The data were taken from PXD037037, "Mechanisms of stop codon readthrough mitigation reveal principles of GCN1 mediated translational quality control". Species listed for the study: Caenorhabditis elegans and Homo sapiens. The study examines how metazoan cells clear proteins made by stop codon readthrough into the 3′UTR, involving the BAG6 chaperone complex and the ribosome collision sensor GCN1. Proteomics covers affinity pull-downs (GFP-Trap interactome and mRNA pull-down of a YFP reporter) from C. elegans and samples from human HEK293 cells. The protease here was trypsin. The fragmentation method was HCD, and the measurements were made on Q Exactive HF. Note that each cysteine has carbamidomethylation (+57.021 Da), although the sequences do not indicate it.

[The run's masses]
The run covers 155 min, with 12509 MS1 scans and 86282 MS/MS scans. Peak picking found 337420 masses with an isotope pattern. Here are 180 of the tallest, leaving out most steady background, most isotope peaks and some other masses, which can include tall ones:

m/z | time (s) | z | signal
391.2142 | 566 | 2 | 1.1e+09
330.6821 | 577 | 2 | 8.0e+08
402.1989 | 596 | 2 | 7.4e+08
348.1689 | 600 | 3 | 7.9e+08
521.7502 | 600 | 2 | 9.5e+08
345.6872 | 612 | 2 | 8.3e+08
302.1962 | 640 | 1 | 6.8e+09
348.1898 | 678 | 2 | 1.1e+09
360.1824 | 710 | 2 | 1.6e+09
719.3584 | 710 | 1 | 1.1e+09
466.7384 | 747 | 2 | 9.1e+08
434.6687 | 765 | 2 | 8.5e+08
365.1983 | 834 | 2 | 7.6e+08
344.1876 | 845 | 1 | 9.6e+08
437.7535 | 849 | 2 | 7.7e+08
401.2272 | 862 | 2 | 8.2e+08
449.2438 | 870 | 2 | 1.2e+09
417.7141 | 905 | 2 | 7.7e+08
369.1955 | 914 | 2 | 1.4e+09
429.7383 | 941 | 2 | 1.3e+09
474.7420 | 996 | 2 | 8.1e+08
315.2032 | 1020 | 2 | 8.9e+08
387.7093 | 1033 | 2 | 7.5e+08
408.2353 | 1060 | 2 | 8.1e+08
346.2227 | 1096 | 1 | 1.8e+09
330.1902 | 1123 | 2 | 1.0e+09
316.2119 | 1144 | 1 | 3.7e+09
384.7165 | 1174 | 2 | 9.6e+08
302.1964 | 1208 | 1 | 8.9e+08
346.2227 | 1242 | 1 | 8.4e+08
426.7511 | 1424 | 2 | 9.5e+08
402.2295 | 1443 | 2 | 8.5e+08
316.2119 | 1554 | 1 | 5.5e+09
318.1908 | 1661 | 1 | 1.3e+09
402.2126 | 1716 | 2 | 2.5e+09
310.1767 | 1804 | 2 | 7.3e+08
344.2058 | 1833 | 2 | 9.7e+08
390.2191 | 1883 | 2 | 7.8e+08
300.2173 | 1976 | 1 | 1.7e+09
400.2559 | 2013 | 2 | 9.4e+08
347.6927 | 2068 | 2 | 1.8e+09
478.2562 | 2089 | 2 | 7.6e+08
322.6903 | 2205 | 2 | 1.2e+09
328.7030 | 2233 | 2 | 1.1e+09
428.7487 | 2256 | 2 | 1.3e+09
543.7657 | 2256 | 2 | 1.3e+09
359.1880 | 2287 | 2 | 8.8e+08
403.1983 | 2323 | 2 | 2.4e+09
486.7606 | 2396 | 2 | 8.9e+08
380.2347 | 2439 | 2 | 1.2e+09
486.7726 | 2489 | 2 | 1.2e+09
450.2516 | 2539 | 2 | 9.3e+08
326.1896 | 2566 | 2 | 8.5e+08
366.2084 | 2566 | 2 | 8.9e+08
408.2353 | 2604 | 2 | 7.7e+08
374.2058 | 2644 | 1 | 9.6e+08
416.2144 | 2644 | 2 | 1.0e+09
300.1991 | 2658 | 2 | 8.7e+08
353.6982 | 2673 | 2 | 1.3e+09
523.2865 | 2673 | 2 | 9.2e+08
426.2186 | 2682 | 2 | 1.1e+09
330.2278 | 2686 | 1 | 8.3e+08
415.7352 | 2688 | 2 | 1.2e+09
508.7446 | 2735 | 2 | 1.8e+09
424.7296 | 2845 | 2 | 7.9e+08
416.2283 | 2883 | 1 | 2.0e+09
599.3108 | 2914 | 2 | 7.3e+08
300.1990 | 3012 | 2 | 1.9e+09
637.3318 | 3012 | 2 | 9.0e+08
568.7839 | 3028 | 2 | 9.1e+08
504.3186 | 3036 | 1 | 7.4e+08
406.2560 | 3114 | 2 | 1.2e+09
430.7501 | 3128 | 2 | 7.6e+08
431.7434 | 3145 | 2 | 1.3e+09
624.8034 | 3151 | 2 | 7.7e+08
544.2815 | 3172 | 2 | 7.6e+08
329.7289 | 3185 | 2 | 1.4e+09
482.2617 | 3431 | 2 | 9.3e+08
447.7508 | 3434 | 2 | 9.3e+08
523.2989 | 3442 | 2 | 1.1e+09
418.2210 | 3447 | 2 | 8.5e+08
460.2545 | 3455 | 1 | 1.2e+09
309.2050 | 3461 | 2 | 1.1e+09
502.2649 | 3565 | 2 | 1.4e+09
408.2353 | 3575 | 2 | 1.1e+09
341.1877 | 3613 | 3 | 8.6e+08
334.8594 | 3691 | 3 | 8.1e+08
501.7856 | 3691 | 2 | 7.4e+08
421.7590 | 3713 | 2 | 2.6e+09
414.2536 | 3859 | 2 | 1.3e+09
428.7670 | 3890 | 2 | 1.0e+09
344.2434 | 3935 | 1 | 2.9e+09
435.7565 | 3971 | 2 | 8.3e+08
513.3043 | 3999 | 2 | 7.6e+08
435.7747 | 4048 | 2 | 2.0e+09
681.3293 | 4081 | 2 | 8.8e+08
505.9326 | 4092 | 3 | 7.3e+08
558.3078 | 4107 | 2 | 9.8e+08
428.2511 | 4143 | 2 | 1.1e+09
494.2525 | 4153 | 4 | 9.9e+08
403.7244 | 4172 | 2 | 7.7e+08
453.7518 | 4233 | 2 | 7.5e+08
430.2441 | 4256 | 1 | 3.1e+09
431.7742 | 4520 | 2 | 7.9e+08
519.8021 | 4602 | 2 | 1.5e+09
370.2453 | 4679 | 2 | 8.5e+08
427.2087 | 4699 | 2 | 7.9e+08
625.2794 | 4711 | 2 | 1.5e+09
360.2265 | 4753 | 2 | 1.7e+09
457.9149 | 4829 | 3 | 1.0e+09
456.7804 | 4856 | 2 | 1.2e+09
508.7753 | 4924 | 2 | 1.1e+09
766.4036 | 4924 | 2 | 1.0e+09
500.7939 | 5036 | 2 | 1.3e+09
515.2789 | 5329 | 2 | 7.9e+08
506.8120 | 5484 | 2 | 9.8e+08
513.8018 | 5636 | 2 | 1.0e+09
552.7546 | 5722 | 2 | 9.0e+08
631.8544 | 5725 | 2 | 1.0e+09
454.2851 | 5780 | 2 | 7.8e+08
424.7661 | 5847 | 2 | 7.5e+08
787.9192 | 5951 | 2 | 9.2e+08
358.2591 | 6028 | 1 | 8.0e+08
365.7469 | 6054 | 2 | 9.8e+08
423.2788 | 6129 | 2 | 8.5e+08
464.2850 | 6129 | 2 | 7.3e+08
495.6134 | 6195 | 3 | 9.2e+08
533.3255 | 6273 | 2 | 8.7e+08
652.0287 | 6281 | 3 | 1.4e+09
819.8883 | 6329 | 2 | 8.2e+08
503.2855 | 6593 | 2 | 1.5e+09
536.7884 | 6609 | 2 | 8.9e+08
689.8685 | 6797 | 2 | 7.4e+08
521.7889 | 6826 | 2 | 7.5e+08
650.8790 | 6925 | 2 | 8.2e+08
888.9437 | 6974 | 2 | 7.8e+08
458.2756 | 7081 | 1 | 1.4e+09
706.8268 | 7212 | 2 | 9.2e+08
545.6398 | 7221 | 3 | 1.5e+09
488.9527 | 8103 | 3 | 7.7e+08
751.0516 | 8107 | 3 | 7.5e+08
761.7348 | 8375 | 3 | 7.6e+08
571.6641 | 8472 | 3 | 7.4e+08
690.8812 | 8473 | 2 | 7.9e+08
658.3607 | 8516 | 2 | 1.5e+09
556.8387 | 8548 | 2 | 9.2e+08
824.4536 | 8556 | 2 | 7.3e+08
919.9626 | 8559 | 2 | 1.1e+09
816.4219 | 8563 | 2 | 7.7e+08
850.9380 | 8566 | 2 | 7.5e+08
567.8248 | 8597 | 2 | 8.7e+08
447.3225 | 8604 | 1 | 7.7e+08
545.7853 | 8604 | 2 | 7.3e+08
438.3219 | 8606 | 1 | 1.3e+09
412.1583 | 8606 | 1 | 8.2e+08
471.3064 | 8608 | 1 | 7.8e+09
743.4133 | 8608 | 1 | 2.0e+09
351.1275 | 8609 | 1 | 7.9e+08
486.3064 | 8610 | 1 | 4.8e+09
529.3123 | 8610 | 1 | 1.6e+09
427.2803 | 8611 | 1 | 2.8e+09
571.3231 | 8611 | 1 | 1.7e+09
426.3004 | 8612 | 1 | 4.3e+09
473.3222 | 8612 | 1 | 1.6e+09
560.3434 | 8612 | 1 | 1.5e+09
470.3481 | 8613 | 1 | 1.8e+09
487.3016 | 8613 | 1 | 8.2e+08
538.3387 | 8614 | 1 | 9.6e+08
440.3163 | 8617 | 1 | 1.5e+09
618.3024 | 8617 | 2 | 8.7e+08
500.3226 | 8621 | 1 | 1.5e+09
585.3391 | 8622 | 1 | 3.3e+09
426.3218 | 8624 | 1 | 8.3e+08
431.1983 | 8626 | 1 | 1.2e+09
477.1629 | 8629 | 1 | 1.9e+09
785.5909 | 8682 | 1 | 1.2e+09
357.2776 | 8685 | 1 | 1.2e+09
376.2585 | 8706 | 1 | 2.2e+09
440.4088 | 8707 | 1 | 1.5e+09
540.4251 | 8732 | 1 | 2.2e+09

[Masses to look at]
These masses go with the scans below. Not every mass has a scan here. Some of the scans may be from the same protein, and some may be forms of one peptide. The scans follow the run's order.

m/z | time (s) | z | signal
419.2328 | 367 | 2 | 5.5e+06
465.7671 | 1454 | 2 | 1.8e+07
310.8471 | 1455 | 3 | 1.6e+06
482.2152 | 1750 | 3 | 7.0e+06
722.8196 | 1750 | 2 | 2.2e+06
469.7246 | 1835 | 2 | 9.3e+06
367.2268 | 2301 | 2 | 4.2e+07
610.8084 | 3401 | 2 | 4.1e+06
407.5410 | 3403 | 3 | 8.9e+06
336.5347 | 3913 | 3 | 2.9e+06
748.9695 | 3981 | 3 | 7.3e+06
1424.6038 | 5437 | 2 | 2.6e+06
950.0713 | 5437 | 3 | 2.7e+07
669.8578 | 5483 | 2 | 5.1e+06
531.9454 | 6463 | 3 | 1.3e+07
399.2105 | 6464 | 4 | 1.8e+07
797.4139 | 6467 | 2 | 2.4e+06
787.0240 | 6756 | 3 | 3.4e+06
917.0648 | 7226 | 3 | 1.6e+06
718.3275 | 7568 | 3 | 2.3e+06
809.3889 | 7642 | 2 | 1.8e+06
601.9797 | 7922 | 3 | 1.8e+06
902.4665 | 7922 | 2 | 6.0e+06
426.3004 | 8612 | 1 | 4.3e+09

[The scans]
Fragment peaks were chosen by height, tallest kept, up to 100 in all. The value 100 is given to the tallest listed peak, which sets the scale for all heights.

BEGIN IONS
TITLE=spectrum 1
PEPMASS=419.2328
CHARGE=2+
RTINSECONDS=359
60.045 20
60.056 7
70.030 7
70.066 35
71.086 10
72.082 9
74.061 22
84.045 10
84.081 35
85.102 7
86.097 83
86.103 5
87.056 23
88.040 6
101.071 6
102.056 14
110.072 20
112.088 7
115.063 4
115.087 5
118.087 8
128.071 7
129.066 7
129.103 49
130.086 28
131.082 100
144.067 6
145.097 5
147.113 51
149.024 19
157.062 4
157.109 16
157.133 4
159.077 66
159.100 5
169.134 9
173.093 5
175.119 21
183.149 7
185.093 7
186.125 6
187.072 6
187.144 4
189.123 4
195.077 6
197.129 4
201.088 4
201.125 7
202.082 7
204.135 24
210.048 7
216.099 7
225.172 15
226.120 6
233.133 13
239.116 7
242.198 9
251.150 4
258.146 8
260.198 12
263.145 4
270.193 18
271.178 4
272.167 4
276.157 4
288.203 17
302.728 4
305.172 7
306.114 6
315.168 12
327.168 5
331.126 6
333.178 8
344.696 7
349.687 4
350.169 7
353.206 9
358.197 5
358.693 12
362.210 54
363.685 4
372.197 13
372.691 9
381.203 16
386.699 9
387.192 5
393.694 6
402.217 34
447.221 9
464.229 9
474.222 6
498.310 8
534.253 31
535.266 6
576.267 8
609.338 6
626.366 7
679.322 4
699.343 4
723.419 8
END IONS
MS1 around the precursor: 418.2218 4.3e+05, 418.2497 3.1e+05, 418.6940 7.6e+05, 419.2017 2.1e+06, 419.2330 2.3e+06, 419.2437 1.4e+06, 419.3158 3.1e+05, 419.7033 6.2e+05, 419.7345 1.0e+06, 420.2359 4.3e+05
Identified fragments: 86.10 = immonium L/I | 362.21 = y6^2 | 147.11 = y1 | 129.10 = y1-H2O | 84.08 = immonium K-NH3 | 70.07 = immonium P | 130.09 = y1-NH3 | 87.06 = a1 | 74.06 = immonium T | 110.07 = immonium H | 260.20 = y2 | 84.05 = immonium Q-NH3 | 464.23 = internal-PQTH | 353.21 = y6-H2O^2 | 498.31 = y4 | 723.42 = y6 | 305.17 = y5-NH3^2 | 626.37 = y5 | 609.34 = y5-NH3 | 195.08 = b2-NH3 | 101.07 = immonium Q | 327.17 = internal-PQT
First choice: NPQTHLK (0.80)

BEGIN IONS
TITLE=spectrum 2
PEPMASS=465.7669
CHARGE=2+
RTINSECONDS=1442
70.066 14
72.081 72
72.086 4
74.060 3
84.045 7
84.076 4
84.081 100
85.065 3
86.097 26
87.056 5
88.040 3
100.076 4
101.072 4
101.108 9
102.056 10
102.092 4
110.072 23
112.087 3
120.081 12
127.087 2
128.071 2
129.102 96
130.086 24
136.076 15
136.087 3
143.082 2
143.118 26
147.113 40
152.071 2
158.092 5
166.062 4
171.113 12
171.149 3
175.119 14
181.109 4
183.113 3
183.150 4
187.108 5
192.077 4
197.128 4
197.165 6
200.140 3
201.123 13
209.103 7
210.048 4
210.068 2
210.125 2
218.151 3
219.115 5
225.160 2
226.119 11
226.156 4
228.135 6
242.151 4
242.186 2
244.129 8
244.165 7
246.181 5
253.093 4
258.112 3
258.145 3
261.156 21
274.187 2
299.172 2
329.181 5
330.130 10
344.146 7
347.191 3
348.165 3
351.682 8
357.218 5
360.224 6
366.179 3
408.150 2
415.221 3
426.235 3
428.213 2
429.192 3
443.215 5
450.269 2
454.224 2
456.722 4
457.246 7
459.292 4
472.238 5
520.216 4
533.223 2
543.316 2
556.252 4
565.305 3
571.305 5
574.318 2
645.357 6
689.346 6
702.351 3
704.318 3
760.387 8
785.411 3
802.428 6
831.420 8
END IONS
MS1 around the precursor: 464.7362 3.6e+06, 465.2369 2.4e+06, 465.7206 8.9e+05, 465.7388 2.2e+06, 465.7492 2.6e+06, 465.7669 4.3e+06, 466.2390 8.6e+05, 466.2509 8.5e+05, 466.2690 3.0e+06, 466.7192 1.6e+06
Identified fragments: 84.08 = immonium K-NH3 | 129.10 = y1-H2O | 72.08 = immonium V | 147.11 = y1 | 86.10 = immonium L/I | 130.09 = y1-NH3 | 261.16 = y2 | 330.13 = internal-DDV | 101.11 = a1 | 244.13 = y2-NH3 | 344.15 = internal-LDD | 457.25 = prec-NH3^2 | 689.35 = y6 | 802.43 = y7 | 360.22 = y3 | 571.31 = b5 | 357.22 = b3 | 443.22 = internal-LDDV | 472.24 = b4 | 87.06 = immonium N | 459.29 = y4 | 88.04 = immonium D | 785.41 = y7-NH3 | 428.21 = internal-DVVN | 242.19 = b2 | 225.16 = b2-NH3 | 574.32 = y5 | 454.22 = b4-H2O | 543.32 = a5
First choice: KLDDVVNK (0.99)
Further peaks fit a co-eluting peptide: VADGLQEAK, charge 2, m/z 465.75; its peaks: 171.11 = b2 | 218.15 = y2 | 347.19 = y3 | 645.36 = y6 | 760.39 = y7 | 831.42 = y8

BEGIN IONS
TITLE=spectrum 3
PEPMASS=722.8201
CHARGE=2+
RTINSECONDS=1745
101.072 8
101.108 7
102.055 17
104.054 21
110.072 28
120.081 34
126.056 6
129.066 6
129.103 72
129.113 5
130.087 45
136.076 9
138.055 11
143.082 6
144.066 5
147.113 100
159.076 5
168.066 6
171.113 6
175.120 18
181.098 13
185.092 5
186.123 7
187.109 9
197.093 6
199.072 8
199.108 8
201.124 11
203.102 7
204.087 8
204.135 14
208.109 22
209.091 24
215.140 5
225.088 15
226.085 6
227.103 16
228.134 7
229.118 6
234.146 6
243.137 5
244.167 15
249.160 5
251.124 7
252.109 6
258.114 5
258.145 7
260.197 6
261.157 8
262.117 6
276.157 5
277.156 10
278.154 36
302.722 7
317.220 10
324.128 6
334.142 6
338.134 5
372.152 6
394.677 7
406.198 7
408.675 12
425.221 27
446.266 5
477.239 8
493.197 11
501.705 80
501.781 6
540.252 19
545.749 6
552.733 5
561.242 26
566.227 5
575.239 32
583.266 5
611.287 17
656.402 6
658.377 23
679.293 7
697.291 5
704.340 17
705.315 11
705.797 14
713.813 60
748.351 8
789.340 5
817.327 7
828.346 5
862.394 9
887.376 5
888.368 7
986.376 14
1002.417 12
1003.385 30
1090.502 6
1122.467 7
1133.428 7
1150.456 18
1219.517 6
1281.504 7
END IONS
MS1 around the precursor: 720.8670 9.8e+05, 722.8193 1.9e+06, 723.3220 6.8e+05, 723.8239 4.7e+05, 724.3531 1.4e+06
Identified fragments: 147.11 = y1 | 501.71 = b9-H2O^2 | 129.10 = y1-H2O | 713.81 = prec-H2O^2 | 130.09 = y1-NH3 | 278.15 = y2 | 120.08 = immonium F | 575.24 = b10-H2O^2 | 1003.39 = b9-NH3 | 110.07 = immonium H | 425.22 = y3 | 209.09 = b2-NH3 | 208.11 = b2-H2O | 104.05 = immonium M | 540.25 = y4 | 1150.46 = b10-NH3 | 102.06 = immonium E | 611.29 = y5 | 227.10 = internal-PE | 1002.42 = b9-H2O | 408.68 = b7-H2O^2 | 862.39 = y7 | 199.11 = internal-PE-CO | 748.35 = y6 | 101.07 = a1 | 888.37 = b8-NH3 | 817.33 = b7-NH3 | 1281.50 = b11-NH3 | 101.11 = immonium K | 324.13 = internal-HAD | 252.11 = internal-NH | 334.14 = internal-ADF | 1219.52 = y10 | 566.23 = b5-NH3 | 887.38 = b8-H2O | 338.13 = b3-NH3 | 697.29 = b6
First choice: QPENNNHADFMK (0.99)

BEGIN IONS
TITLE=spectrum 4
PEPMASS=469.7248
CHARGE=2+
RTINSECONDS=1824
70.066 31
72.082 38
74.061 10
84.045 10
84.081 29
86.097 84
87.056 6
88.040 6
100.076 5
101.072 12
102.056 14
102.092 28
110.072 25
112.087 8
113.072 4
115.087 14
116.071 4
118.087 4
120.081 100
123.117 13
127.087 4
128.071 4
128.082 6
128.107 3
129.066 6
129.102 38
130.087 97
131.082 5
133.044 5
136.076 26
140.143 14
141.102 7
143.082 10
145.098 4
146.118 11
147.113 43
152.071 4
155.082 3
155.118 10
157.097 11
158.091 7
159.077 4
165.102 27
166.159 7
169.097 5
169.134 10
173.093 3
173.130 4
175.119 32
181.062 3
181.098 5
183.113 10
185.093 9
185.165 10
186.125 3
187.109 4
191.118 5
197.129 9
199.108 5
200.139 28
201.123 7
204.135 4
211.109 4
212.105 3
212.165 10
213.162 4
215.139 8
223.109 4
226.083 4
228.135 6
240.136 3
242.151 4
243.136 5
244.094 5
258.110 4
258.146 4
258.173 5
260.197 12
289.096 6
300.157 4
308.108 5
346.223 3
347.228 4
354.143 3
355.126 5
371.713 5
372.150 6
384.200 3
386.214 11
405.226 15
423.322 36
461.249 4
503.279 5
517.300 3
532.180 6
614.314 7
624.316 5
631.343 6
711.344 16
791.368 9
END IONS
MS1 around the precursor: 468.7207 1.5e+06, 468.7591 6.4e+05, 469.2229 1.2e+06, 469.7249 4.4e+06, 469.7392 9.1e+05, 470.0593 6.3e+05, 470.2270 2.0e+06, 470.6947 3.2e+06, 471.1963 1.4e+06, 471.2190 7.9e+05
Identified fragments: 120.08 = immonium F | 130.09 = y1-NH3 | 86.10 = immonium L/I | 147.11 = y1 | 129.10 = y1-H2O | 84.08 = immonium K-NH3 | 102.06 = immonium E | 101.07 = immonium Q | 260.20 = y2 | 84.05 = immonium E-H2O | 791.37 = y6 | 614.31 = y5-NH3 | 87.06 = immonium N | 631.34 = y5 | 532.18 = internal-CQNE | 372.15 = internal-QNE | 503.28 = y4 | 133.04 = immonium C(cam) | 308.11 = b2 | 243.14 = y4-H2O^2 | 354.14 = internal-QNE-H2O
First choice: FCQNEIK (0.90)

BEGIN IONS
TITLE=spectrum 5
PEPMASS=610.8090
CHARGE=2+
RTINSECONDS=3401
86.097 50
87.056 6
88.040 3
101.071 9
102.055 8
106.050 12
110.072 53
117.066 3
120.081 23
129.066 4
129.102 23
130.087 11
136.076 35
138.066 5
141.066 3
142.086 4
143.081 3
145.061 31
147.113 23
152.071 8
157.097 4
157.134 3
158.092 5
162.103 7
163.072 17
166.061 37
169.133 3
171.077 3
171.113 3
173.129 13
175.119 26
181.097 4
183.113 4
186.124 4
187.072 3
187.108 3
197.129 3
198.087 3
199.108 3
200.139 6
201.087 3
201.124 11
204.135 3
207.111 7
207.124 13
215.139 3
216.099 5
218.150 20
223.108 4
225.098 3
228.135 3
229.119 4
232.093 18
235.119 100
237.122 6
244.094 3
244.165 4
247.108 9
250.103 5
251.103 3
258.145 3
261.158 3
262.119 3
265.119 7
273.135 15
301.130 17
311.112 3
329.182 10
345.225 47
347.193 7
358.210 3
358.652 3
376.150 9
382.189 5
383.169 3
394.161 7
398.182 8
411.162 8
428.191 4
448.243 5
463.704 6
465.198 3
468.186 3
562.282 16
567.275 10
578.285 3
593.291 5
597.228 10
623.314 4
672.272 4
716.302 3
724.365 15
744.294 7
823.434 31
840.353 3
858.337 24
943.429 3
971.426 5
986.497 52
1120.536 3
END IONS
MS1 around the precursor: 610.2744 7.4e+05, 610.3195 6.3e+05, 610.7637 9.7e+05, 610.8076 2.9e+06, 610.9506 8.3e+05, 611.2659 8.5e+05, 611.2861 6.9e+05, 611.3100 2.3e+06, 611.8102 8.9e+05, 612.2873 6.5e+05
Identified fragments: 235.12 = b2 | 110.07 = immonium H | 986.50 = y8 | 86.10 = immonium L/I | 345.23 = y3 | 136.08 = immonium Y | 823.43 = y7 | 175.12 = y1 | 301.13 = internal-HY | 562.28 = y9^2 | 273.14 = internal-HY-CO | 724.37 = y6 | 207.12 = a2 | 173.13 = internal-VT-CO | 201.12 = internal-VT | 247.11 = internal-TY-H2O | 398.18 = b3 | 265.12 = internal-TY | 237.12 = internal-TY-CO | 158.09 = y1-NH3 | 183.11 = internal-VT-H2O | 623.31 = y5 | 88.04 = immonium D | 171.11 = internal-GL
First choice: PHYVTYDGLR (0.99)

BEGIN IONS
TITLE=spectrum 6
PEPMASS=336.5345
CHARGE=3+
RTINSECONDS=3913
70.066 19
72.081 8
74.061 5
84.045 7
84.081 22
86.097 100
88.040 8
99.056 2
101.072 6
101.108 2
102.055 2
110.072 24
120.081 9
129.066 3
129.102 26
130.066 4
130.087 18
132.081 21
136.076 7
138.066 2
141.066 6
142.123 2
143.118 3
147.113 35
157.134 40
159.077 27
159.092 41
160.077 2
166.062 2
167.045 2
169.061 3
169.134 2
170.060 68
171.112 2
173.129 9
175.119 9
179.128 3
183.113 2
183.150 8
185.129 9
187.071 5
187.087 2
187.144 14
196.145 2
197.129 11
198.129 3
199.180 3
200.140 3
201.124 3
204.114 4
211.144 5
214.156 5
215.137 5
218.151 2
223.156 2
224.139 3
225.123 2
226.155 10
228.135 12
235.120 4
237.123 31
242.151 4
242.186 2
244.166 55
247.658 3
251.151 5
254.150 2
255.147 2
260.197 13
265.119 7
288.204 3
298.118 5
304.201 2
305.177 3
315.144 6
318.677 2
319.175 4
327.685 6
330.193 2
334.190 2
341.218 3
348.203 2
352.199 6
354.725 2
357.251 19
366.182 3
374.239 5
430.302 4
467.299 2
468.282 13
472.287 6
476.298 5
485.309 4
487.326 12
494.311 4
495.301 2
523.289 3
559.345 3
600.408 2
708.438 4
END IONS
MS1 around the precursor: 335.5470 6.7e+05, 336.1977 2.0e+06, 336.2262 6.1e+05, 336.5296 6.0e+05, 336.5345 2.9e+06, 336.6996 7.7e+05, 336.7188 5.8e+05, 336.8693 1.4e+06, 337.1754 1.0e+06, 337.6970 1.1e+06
Identified fragments: 86.10 = immonium L/I | 147.11 = y1 | 159.08 = a2 | 129.10 = y1-H2O | 110.07 = immonium H | 84.08 = immonium K-NH3 | 70.07 = immonium P | 357.25 = y3 | 130.09 = y1-NH3 | 260.20 = y2 | 88.04 = a1 | 352.20 = internal-TLH | 74.06 = y1^2 | 187.07 = b2 | 476.30 = y4-H2O | 494.31 = y4 | 708.44 = y6 | 247.66 = y4^2 | 169.06 = b2-H2O | 179.13 = y3^2 | 354.73 = y6^2 | 242.19 = y2-H2O | 334.19 = internal-TLH-H2O | 304.20 = y5^2 | 348.20 = internal-LHP | 101.11 = immonium K
First choice: DAITLHPIK (0.99)

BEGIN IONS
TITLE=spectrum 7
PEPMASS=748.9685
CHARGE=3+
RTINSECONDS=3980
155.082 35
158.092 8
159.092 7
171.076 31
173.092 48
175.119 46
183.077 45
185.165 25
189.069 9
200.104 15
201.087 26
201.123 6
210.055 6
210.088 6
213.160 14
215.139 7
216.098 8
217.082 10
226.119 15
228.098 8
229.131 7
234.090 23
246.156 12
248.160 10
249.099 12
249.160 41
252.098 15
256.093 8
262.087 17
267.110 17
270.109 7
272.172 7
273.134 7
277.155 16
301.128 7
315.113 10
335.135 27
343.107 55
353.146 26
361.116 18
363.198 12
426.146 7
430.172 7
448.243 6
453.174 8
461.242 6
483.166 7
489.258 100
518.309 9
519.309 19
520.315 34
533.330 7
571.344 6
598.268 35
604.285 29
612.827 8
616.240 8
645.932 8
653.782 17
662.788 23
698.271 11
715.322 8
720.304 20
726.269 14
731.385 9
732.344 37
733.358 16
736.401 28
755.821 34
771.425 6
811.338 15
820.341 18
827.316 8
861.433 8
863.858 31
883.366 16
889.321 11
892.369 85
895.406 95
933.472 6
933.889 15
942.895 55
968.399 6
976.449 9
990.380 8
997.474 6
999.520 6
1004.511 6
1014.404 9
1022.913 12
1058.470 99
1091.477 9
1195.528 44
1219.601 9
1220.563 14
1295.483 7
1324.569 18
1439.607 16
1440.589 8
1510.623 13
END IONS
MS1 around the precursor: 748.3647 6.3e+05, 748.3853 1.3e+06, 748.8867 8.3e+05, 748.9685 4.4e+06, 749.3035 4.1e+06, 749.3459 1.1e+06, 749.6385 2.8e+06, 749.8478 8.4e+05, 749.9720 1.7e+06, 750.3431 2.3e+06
Identified fragments: 489.26 = y4 | 1058.47 = y8 | 895.41 = y7 | 892.37 = y15^2 | 343.11 = b3-H2O | 942.90 = y16^2 | 173.09 = a2 | 175.12 = y1 | 183.08 = b2-H2O | 1195.53 = y9 | 732.34 = y6 | 598.27 = y9^2 | 755.82 = y12^2 | 863.86 = y14^2 | 604.29 = y5 | 201.09 = b2 | 662.79 = y10^2 | 234.09 = internal-CT-CO | 720.30 = y11^2 | 820.34 = y13^2 | 361.12 = b3 | 1324.57 = y10 | 262.09 = internal-CT | 267.11 = internal-EH | 653.78 = y10-H2O^2 | 1439.61 = y11 | 883.37 = y15-H2O^2 | 811.34 = y13-H2O^2 | 933.89 = y16-H2O^2 | 1510.62 = y12 | 249.10 = internal-EH-H2O | 1022.91 = y17^2 | 246.16 = y2 | 217.08 = internal-SE | 1014.40 = y17-NH3^2 | 158.09 = y1-NH3 | 453.17 = internal-ADEH | 715.32 = y6-NH3 | 301.13 = internal-HY | 430.17 = internal-EHY | 273.13 = internal-HY-CO | 229.13 = y2-NH3 | 159.09 = immonium W
First choice: EACTGSEADEHYYQDGWAR (0.99)

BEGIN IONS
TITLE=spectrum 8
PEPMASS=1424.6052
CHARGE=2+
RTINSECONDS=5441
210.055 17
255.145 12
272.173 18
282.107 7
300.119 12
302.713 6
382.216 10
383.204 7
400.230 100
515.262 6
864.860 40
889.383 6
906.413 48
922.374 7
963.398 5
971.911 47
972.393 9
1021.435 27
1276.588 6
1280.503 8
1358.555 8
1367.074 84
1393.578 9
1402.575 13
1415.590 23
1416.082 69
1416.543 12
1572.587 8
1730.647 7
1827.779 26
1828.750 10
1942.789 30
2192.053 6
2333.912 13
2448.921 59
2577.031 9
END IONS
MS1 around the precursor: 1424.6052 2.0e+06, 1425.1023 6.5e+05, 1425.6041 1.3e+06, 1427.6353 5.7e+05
Identified fragments: 400.23 = y3 | 1367.07 = y24^2 | 1416.08 = prec-NH3^2 | 2448.92 = b22 | 906.41 = y7 | 971.91 = b18^2 | 864.86 = y14^2 | 1942.79 = b18 | 1021.44 = y8 | 1827.78 = b17 | 1415.59 = prec-H2O^2 | 272.17 = y2 | 2333.91 = b21 | 300.12 = b3-H2O | 255.15 = y2-NH3 | 2577.03 = b23 | 1280.50 = y11 | 1358.56 = y24-NH3^2 | 383.20 = y3-NH3 | 922.37 = y15^2 | 889.38 = y7-NH3 | 1276.59 = b12 | 515.26 = y4 | 963.40 = b18-NH3^2
First choice: DTTFPATGDVDRYESGDDNNYDQPR (0.90)

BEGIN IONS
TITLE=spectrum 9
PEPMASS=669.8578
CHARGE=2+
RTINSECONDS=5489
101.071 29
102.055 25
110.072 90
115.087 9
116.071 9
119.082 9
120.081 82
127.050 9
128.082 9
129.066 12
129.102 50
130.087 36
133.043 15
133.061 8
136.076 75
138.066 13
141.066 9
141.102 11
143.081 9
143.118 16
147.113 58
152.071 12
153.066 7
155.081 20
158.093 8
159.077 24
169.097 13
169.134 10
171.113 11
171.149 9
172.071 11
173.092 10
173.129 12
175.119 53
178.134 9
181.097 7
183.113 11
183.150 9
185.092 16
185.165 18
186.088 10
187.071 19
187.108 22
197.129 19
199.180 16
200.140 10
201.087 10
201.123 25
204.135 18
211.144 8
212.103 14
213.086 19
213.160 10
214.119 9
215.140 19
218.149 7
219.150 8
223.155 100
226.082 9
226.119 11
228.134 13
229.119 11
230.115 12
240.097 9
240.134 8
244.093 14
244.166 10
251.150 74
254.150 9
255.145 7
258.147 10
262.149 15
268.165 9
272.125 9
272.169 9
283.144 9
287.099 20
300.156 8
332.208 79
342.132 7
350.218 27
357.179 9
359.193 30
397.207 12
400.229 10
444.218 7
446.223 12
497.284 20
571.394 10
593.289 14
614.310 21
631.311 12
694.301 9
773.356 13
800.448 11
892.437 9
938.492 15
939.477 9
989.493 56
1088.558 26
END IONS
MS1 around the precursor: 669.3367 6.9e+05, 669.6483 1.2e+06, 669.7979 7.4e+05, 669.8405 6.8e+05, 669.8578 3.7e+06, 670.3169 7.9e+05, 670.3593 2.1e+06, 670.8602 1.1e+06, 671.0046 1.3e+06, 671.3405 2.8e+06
Identified fragments: 223.16 = a2 | 110.07 = immonium H | 120.08 = immonium F | 332.21 = b3-H2O | 251.15 = b2 | 147.11 = y1 | 989.49 = y9 | 129.10 = y1-H2O | 130.09 = y1-NH3 | 359.19 = y3 | 350.22 = b3 | 1088.56 = y10 | 102.06 = immonium E | 593.29 = y5 | 446.22 = y4 | 397.21 = internal-PGIE | 631.31 = internal-PGIEFS | 892.44 = y8 | 254.15 = internal-VPG | 268.17 = internal-PGI | 300.16 = internal-GIE
First choice: HIVPGIEFSPDK (0.99)

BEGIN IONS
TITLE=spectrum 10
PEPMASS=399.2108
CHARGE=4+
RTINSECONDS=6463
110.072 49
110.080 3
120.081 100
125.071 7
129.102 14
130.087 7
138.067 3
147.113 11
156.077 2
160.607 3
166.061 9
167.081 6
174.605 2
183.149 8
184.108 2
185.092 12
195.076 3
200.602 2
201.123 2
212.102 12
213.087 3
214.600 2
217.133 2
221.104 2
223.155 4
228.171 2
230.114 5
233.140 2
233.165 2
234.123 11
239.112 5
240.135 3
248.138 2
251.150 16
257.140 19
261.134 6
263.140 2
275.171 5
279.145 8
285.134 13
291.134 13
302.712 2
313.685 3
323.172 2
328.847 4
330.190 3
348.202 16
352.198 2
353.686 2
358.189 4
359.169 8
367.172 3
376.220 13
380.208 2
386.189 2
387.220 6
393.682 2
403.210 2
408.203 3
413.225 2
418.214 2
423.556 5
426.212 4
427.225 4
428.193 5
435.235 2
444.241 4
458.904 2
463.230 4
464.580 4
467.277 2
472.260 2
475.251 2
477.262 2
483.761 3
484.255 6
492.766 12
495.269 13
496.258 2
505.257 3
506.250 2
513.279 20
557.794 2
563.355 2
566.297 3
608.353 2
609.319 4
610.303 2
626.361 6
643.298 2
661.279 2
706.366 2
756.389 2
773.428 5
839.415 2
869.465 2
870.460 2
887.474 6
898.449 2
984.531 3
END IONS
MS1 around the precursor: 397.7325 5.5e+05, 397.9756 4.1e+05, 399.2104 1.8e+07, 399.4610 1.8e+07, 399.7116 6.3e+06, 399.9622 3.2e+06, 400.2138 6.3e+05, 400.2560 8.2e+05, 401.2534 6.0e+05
Identified fragments: 120.08 = immonium F | 110.07 = immonium H | 513.28 = y4 | 257.14 = y4^2 | 251.15 = internal-IH | 348.20 = internal-PIH | 129.10 = y1-H2O | 495.27 = y4-H2O | 285.13 = internal-HF | 376.22 = y3 | 212.10 = internal-PN | 492.77 = y8^2 | 185.09 = a2 | 147.11 = y1 | 359.17 = internal-FPN | 130.09 = y1-NH3 | 626.36 = y5 | 387.22 = y6^2 | 887.47 = y7 | 484.26 = y8-NH3^2 | 423.56 = y10^3 | 239.11 = internal-HT | 773.43 = y6 | 230.11 = internal-TQ | 275.17 = y2 | 463.23 = b4 | 223.16 = internal-IH-CO | 328.85 = y8^3 | 444.24 = y7^2 | 195.08 = b2-H2O | 213.09 = b2 | 483.76 = y8-H2O^2 | 367.17 = internal-HTQ | 313.69 = y5^2 | 566.30 = y9^2 | 984.53 = y8 | 706.37 = internal-PIHFPN | 184.11 = internal-PN-CO | 435.24 = y7-H2O^2 | 248.14 = y4-H2O^2 | 352.20 = internal-IHT | 610.30 = b5 | 608.35 = y5-H2O | 557.79 = y9-NH3^2 | 221.10 = internal-HT-H2O | 869.47 = y7-H2O
First choice: DPIHFPNFIHTQK (0.99)

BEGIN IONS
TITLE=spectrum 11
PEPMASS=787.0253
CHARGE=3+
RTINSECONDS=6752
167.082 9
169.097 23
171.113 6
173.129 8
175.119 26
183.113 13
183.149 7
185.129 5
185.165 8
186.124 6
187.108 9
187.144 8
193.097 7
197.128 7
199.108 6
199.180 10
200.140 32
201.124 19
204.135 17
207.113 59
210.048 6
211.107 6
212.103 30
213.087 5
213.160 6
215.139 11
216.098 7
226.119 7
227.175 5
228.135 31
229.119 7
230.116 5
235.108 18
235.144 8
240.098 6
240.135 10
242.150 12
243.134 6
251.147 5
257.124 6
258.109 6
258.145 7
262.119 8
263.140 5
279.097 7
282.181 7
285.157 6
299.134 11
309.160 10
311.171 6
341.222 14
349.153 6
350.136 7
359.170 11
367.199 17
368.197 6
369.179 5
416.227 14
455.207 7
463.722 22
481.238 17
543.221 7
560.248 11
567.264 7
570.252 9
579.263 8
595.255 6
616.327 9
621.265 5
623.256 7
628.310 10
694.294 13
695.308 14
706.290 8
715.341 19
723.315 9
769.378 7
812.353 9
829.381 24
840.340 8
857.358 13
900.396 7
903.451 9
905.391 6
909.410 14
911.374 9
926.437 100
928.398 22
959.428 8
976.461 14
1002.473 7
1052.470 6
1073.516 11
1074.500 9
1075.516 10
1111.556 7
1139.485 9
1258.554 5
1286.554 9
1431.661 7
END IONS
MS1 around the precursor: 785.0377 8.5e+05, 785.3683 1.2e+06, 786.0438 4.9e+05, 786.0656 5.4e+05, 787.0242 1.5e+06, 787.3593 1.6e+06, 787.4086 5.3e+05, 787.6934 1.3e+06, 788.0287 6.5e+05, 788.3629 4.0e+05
Identified fragments: 926.44 = y8 | 207.11 = a2 | 829.38 = y7 | 928.40 = b8 | 463.72 = y8^2 | 715.34 = y6 | 235.11 = b2 | 481.24 = y4 | 367.20 = y3 | 204.14 = y2 | 909.41 = y8-NH3 | 857.36 = b7 | 560.25 = internal-PNSFN | 359.17 = internal-PNF | 1073.52 = y9 | 299.13 = internal-PNS | 628.31 = y5 | 911.37 = b8-NH3 | 1139.49 = b10 | 723.32 = internal-PNSFNY | 570.25 = b10^2 | 1286.55 = b11 | 812.35 = y7-NH3 | 187.11 = y2-NH3 | 840.34 = b7-NH3 | 455.21 = y8-NH3^2 | 900.40 = a8 | 1431.66 = y12 | 350.14 = b3 | 186.12 = y2-H2O | 349.15 = internal-NSF | 1258.55 = a11
First choice: AYDNQQHAPNFFPNSFNYGK (0.99)

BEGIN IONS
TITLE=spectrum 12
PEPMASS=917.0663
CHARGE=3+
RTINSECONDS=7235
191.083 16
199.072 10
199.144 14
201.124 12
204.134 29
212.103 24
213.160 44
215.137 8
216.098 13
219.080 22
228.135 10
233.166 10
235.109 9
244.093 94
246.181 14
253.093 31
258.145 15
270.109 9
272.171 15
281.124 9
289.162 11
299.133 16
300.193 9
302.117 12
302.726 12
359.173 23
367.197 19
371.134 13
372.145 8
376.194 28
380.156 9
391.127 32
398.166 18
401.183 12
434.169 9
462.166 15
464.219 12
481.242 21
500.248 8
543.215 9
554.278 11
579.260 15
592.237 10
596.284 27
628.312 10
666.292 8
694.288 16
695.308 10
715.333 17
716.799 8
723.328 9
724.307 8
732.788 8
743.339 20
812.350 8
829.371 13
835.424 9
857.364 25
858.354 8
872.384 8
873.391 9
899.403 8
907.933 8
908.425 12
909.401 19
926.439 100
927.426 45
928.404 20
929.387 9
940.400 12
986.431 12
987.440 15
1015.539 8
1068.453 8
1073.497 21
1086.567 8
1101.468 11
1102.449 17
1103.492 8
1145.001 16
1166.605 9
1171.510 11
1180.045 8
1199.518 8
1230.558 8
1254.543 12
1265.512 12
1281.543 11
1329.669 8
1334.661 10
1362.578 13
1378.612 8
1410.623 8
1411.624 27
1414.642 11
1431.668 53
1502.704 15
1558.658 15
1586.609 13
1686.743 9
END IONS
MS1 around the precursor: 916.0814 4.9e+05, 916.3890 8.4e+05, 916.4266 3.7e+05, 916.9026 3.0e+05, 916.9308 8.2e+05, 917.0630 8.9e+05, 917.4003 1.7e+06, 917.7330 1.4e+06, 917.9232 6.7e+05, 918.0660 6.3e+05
Relative to scan 11, the neutral mass is about 390.12 Da heavier. Shared peaks include that scan's y3, y4, y5, y6, y7, y8, y9 and y12.
Identified fragments: 926.44 = y8 | 244.09 = b3 | 1431.67 = y12 | 391.13 = b4 | 204.13 = y2 | 359.17 = internal-PNF | 1073.50 = y9 | 481.24 = y4 | 743.34 = y13-NH3^2 | 367.20 = y3 | 909.40 = y8-NH3 | 398.17 = b5-CH4SO | 715.33 = y6 | 299.13 = internal-PNS | 462.17 = b5 | 1502.70 = y13 | 829.37 = y7 | 216.10 = a3 | 908.43 = y8-H2O | 464.22 = y4-NH3 | 1414.64 = y12-NH3 | 1171.51 = y20-NH3^2 | 628.31 = y5 | 281.12 = internal-PNS-H2O | 434.17 = a5 | 1180.05 = y20^2 | 812.35 = y7-NH3
First choice: DGAM(ox)AYDNQQHAPNFFPNSFNYGK (0.99)

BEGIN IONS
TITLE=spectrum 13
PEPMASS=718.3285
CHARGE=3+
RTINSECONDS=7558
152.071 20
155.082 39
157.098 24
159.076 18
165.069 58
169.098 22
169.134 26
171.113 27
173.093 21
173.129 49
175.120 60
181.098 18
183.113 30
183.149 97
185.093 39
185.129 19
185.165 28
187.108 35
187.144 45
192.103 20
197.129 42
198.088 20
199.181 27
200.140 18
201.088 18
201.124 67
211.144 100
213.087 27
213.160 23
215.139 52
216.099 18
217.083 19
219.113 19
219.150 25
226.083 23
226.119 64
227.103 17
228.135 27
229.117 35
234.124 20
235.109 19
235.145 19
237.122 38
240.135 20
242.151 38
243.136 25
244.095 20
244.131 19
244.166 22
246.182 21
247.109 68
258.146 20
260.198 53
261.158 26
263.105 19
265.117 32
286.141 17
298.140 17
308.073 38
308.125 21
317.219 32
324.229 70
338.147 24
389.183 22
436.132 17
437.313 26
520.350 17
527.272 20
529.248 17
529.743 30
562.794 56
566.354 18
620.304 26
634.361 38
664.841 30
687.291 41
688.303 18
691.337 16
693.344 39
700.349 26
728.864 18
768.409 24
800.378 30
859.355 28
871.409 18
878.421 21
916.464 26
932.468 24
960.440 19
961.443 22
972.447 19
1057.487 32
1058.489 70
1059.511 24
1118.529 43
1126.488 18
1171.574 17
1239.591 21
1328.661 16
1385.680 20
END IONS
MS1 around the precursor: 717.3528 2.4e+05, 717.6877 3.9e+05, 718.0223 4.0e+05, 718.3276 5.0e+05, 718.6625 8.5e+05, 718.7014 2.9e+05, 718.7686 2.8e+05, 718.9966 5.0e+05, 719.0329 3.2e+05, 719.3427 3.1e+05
Identified fragments: 260.20 = y2 | 187.14 = y3^2 | 1118.53 = y9 | 693.34 = y12^2 | 308.07 = b2 | 664.84 = y11^2 | 932.47 = y7 | 1385.68 = y12 | 728.86 = y13^2 | 436.13 = b3 | 520.35 = y4 | 1328.66 = y11
First choice: M(ox)CQNFAGPLGECHDFIIK (0.90)

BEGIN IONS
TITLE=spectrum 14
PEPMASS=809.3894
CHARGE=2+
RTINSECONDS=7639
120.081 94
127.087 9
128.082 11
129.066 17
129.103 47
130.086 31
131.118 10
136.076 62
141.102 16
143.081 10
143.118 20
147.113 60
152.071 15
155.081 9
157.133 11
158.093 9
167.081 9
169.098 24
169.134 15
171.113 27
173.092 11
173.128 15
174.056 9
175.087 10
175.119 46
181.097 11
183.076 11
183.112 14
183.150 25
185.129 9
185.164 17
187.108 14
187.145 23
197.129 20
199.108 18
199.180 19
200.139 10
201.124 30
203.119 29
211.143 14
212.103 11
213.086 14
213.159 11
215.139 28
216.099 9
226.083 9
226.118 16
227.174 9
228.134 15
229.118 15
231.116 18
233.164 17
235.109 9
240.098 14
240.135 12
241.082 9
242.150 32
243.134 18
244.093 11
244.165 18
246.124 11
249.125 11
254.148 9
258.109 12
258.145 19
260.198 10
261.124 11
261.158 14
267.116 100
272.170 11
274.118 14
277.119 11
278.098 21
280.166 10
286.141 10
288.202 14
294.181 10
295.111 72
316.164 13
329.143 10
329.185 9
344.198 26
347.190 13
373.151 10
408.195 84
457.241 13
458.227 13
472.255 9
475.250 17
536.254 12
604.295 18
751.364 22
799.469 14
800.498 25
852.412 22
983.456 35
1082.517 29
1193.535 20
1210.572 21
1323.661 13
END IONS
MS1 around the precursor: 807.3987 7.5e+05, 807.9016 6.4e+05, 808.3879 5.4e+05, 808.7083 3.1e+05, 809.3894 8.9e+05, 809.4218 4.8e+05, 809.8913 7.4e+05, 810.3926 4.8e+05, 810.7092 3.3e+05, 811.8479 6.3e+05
Identified fragments: 267.12 = a2 | 120.08 = immonium F | 408.20 = b3 | 295.11 = b2 | 147.11 = y1 | 129.10 = y1-H2O | 983.46 = y8 | 130.09 = y1-NH3 | 1082.52 = y9 | 344.20 = b3-CH4SO | 751.36 = y6 | 852.41 = y7 | 1210.57 = y10 | 258.15 = y2-H2O | 604.30 = y5 | 475.25 = y4 | 347.19 = y3 | 457.24 = y4-H2O | 458.23 = y4-NH3 | 1323.66 = y11 | 536.25 = b4 | 329.14 = internal-EQA | 329.19 = y3-H2O | 472.26 = b4-CH4SO
First choice: M(ox)FIQVMTFEQAEK (0.99)

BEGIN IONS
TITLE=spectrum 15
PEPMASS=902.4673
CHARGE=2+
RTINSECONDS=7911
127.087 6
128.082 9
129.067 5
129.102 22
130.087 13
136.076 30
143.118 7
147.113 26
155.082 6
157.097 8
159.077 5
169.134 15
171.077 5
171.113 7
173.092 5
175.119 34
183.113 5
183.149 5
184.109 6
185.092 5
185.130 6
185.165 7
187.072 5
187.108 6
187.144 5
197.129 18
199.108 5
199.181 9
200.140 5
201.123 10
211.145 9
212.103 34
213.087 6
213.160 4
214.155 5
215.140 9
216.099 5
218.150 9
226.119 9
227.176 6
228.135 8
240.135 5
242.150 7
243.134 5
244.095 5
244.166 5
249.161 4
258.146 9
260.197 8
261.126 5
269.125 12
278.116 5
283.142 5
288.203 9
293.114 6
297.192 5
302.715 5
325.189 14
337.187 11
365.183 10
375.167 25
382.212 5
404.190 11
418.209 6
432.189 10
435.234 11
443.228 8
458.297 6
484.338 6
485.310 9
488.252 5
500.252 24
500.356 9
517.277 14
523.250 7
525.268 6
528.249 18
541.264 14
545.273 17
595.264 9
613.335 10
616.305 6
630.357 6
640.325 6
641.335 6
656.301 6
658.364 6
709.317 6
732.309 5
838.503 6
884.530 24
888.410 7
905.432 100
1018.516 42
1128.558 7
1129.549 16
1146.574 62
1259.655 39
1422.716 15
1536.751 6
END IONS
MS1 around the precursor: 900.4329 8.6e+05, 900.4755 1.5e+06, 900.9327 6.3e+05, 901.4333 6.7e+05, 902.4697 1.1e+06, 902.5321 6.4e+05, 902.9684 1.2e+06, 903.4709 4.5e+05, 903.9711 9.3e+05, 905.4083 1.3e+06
Identified fragments: 905.43 = y7 | 1146.57 = y9 | 1018.52 = y8 | 1259.66 = y10 | 175.12 = y1 | 212.10 = internal-PN | 136.08 = immonium Y | 375.17 = internal-PNY | 528.25 = b5-NH3 | 197.13 = internal-PV | 545.27 = b5 | 1129.55 = y9-NH3 | 169.13 = internal-PV-CO | 1422.72 = y11 | 517.28 = a5 | 269.13 = internal-GPN | 435.23 = y3 | 365.18 = b4-NH3 | 432.19 = internal-GPNY | 595.26 = y4 | 211.15 = internal-LP | 242.15 = internal-IQ | 888.41 = y7-NH3 | 171.11 = b2 | 143.12 = a2 | 1536.75 = y12 | 641.34 = b6-NH3 | 709.32 = y5 | 155.08 = internal-GP | 184.11 = internal-PN-CO | 418.21 = y3-NH3 | 658.36 = b6 | 127.09 = internal-GP-CO | 261.13 = internal-PY | 488.25 = internal-PNYI | 183.15 = internal-LP-CO | 278.12 = internal-NY | 382.21 = b4 | 214.16 = internal-IQ-CO
First choice: LGPNYIQLPVNCPYR (0.98)

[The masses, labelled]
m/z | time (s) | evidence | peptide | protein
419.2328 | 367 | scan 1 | NPQTHLK (uncertain) | ctl-2 (or a close relative), if the peptide is right
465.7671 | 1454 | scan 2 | KLDDVVNK | IgGFc-binding protein-like (G5EDT4)
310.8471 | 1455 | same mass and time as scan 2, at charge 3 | KLDDVVNK | IgGFc-binding protein-like (G5EDT4)
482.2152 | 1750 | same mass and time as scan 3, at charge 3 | QPENNNHADFMK | IgGFc-binding protein-like (G5EDT4)
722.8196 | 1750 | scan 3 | QPENNNHADFMK | IgGFc-binding protein-like (G5EDT4)
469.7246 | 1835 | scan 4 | FCQNEIK | IgGFc-binding protein-like (G5EDT4)
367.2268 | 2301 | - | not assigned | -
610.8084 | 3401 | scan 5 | PHYVTYDGLR | IgGFc-binding protein-like (G5EDT4)
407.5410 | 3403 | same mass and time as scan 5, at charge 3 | PHYVTYDGLR | IgGFc-binding protein-like (G5EDT4)
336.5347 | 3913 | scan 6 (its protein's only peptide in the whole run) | DAITLHPIK | sqv-5 (rests on one peptide)
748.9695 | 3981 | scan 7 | EACTGSEADEHYYQDGWAR | IgGFc-binding protein-like (G5EDT4)
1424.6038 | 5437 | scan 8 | DTTFPATGDVDRYESGDDNNYDQPR | ctl-2
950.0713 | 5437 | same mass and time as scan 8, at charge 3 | DTTFPATGDVDRYESGDDNNYDQPR | ctl-2
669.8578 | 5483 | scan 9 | HIVPGIEFSPDK | ctl-2 (or a close relative)
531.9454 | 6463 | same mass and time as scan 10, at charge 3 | DPIHFPNFIHTQK | ctl-2
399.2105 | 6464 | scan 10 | DPIHFPNFIHTQK | ctl-2
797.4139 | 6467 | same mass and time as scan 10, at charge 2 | DPIHFPNFIHTQK | ctl-2
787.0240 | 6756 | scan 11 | AYDNQQHAPNFFPNSFNYGK | ctl-2
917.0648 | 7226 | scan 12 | DGAM(ox)AYDNQQHAPNFFPNSFNYGK | ctl-2
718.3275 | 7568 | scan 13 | M(ox)CQNFAGPLGECHDFIIK | ctl-2
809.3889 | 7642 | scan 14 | M(ox)FIQVMTFEQAEK | ctl-2 (or a close relative)
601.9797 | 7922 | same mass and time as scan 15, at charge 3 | LGPNYIQLPVNCPYR | ctl-2 (or a close relative)
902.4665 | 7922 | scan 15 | LGPNYIQLPVNCPYR | ctl-2 (or a close relative)
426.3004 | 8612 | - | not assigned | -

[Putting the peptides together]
- Scans 2, 3, 4, 5 and 7: 5 peptides of IgGFc-binding protein-like (CELE_T01D3.6, G5EDT4). These scans cover residues 139-145, 194-203, 342-349, 361-372 and 805-823 of its 927 residues.
- Scans 8, 9, 10, 11, 12, 13, 14 and 15: 8 peptides of Peroxisomal catalase 1 (ctl-2, Q27487). These scans cover residues 153-165, 275-287, 334-345, 362-376, 385-408, 415-439 and 454-471 of its 500 residues. 3 of the peptides could also come from a close relative. Scan 1 may belong here too.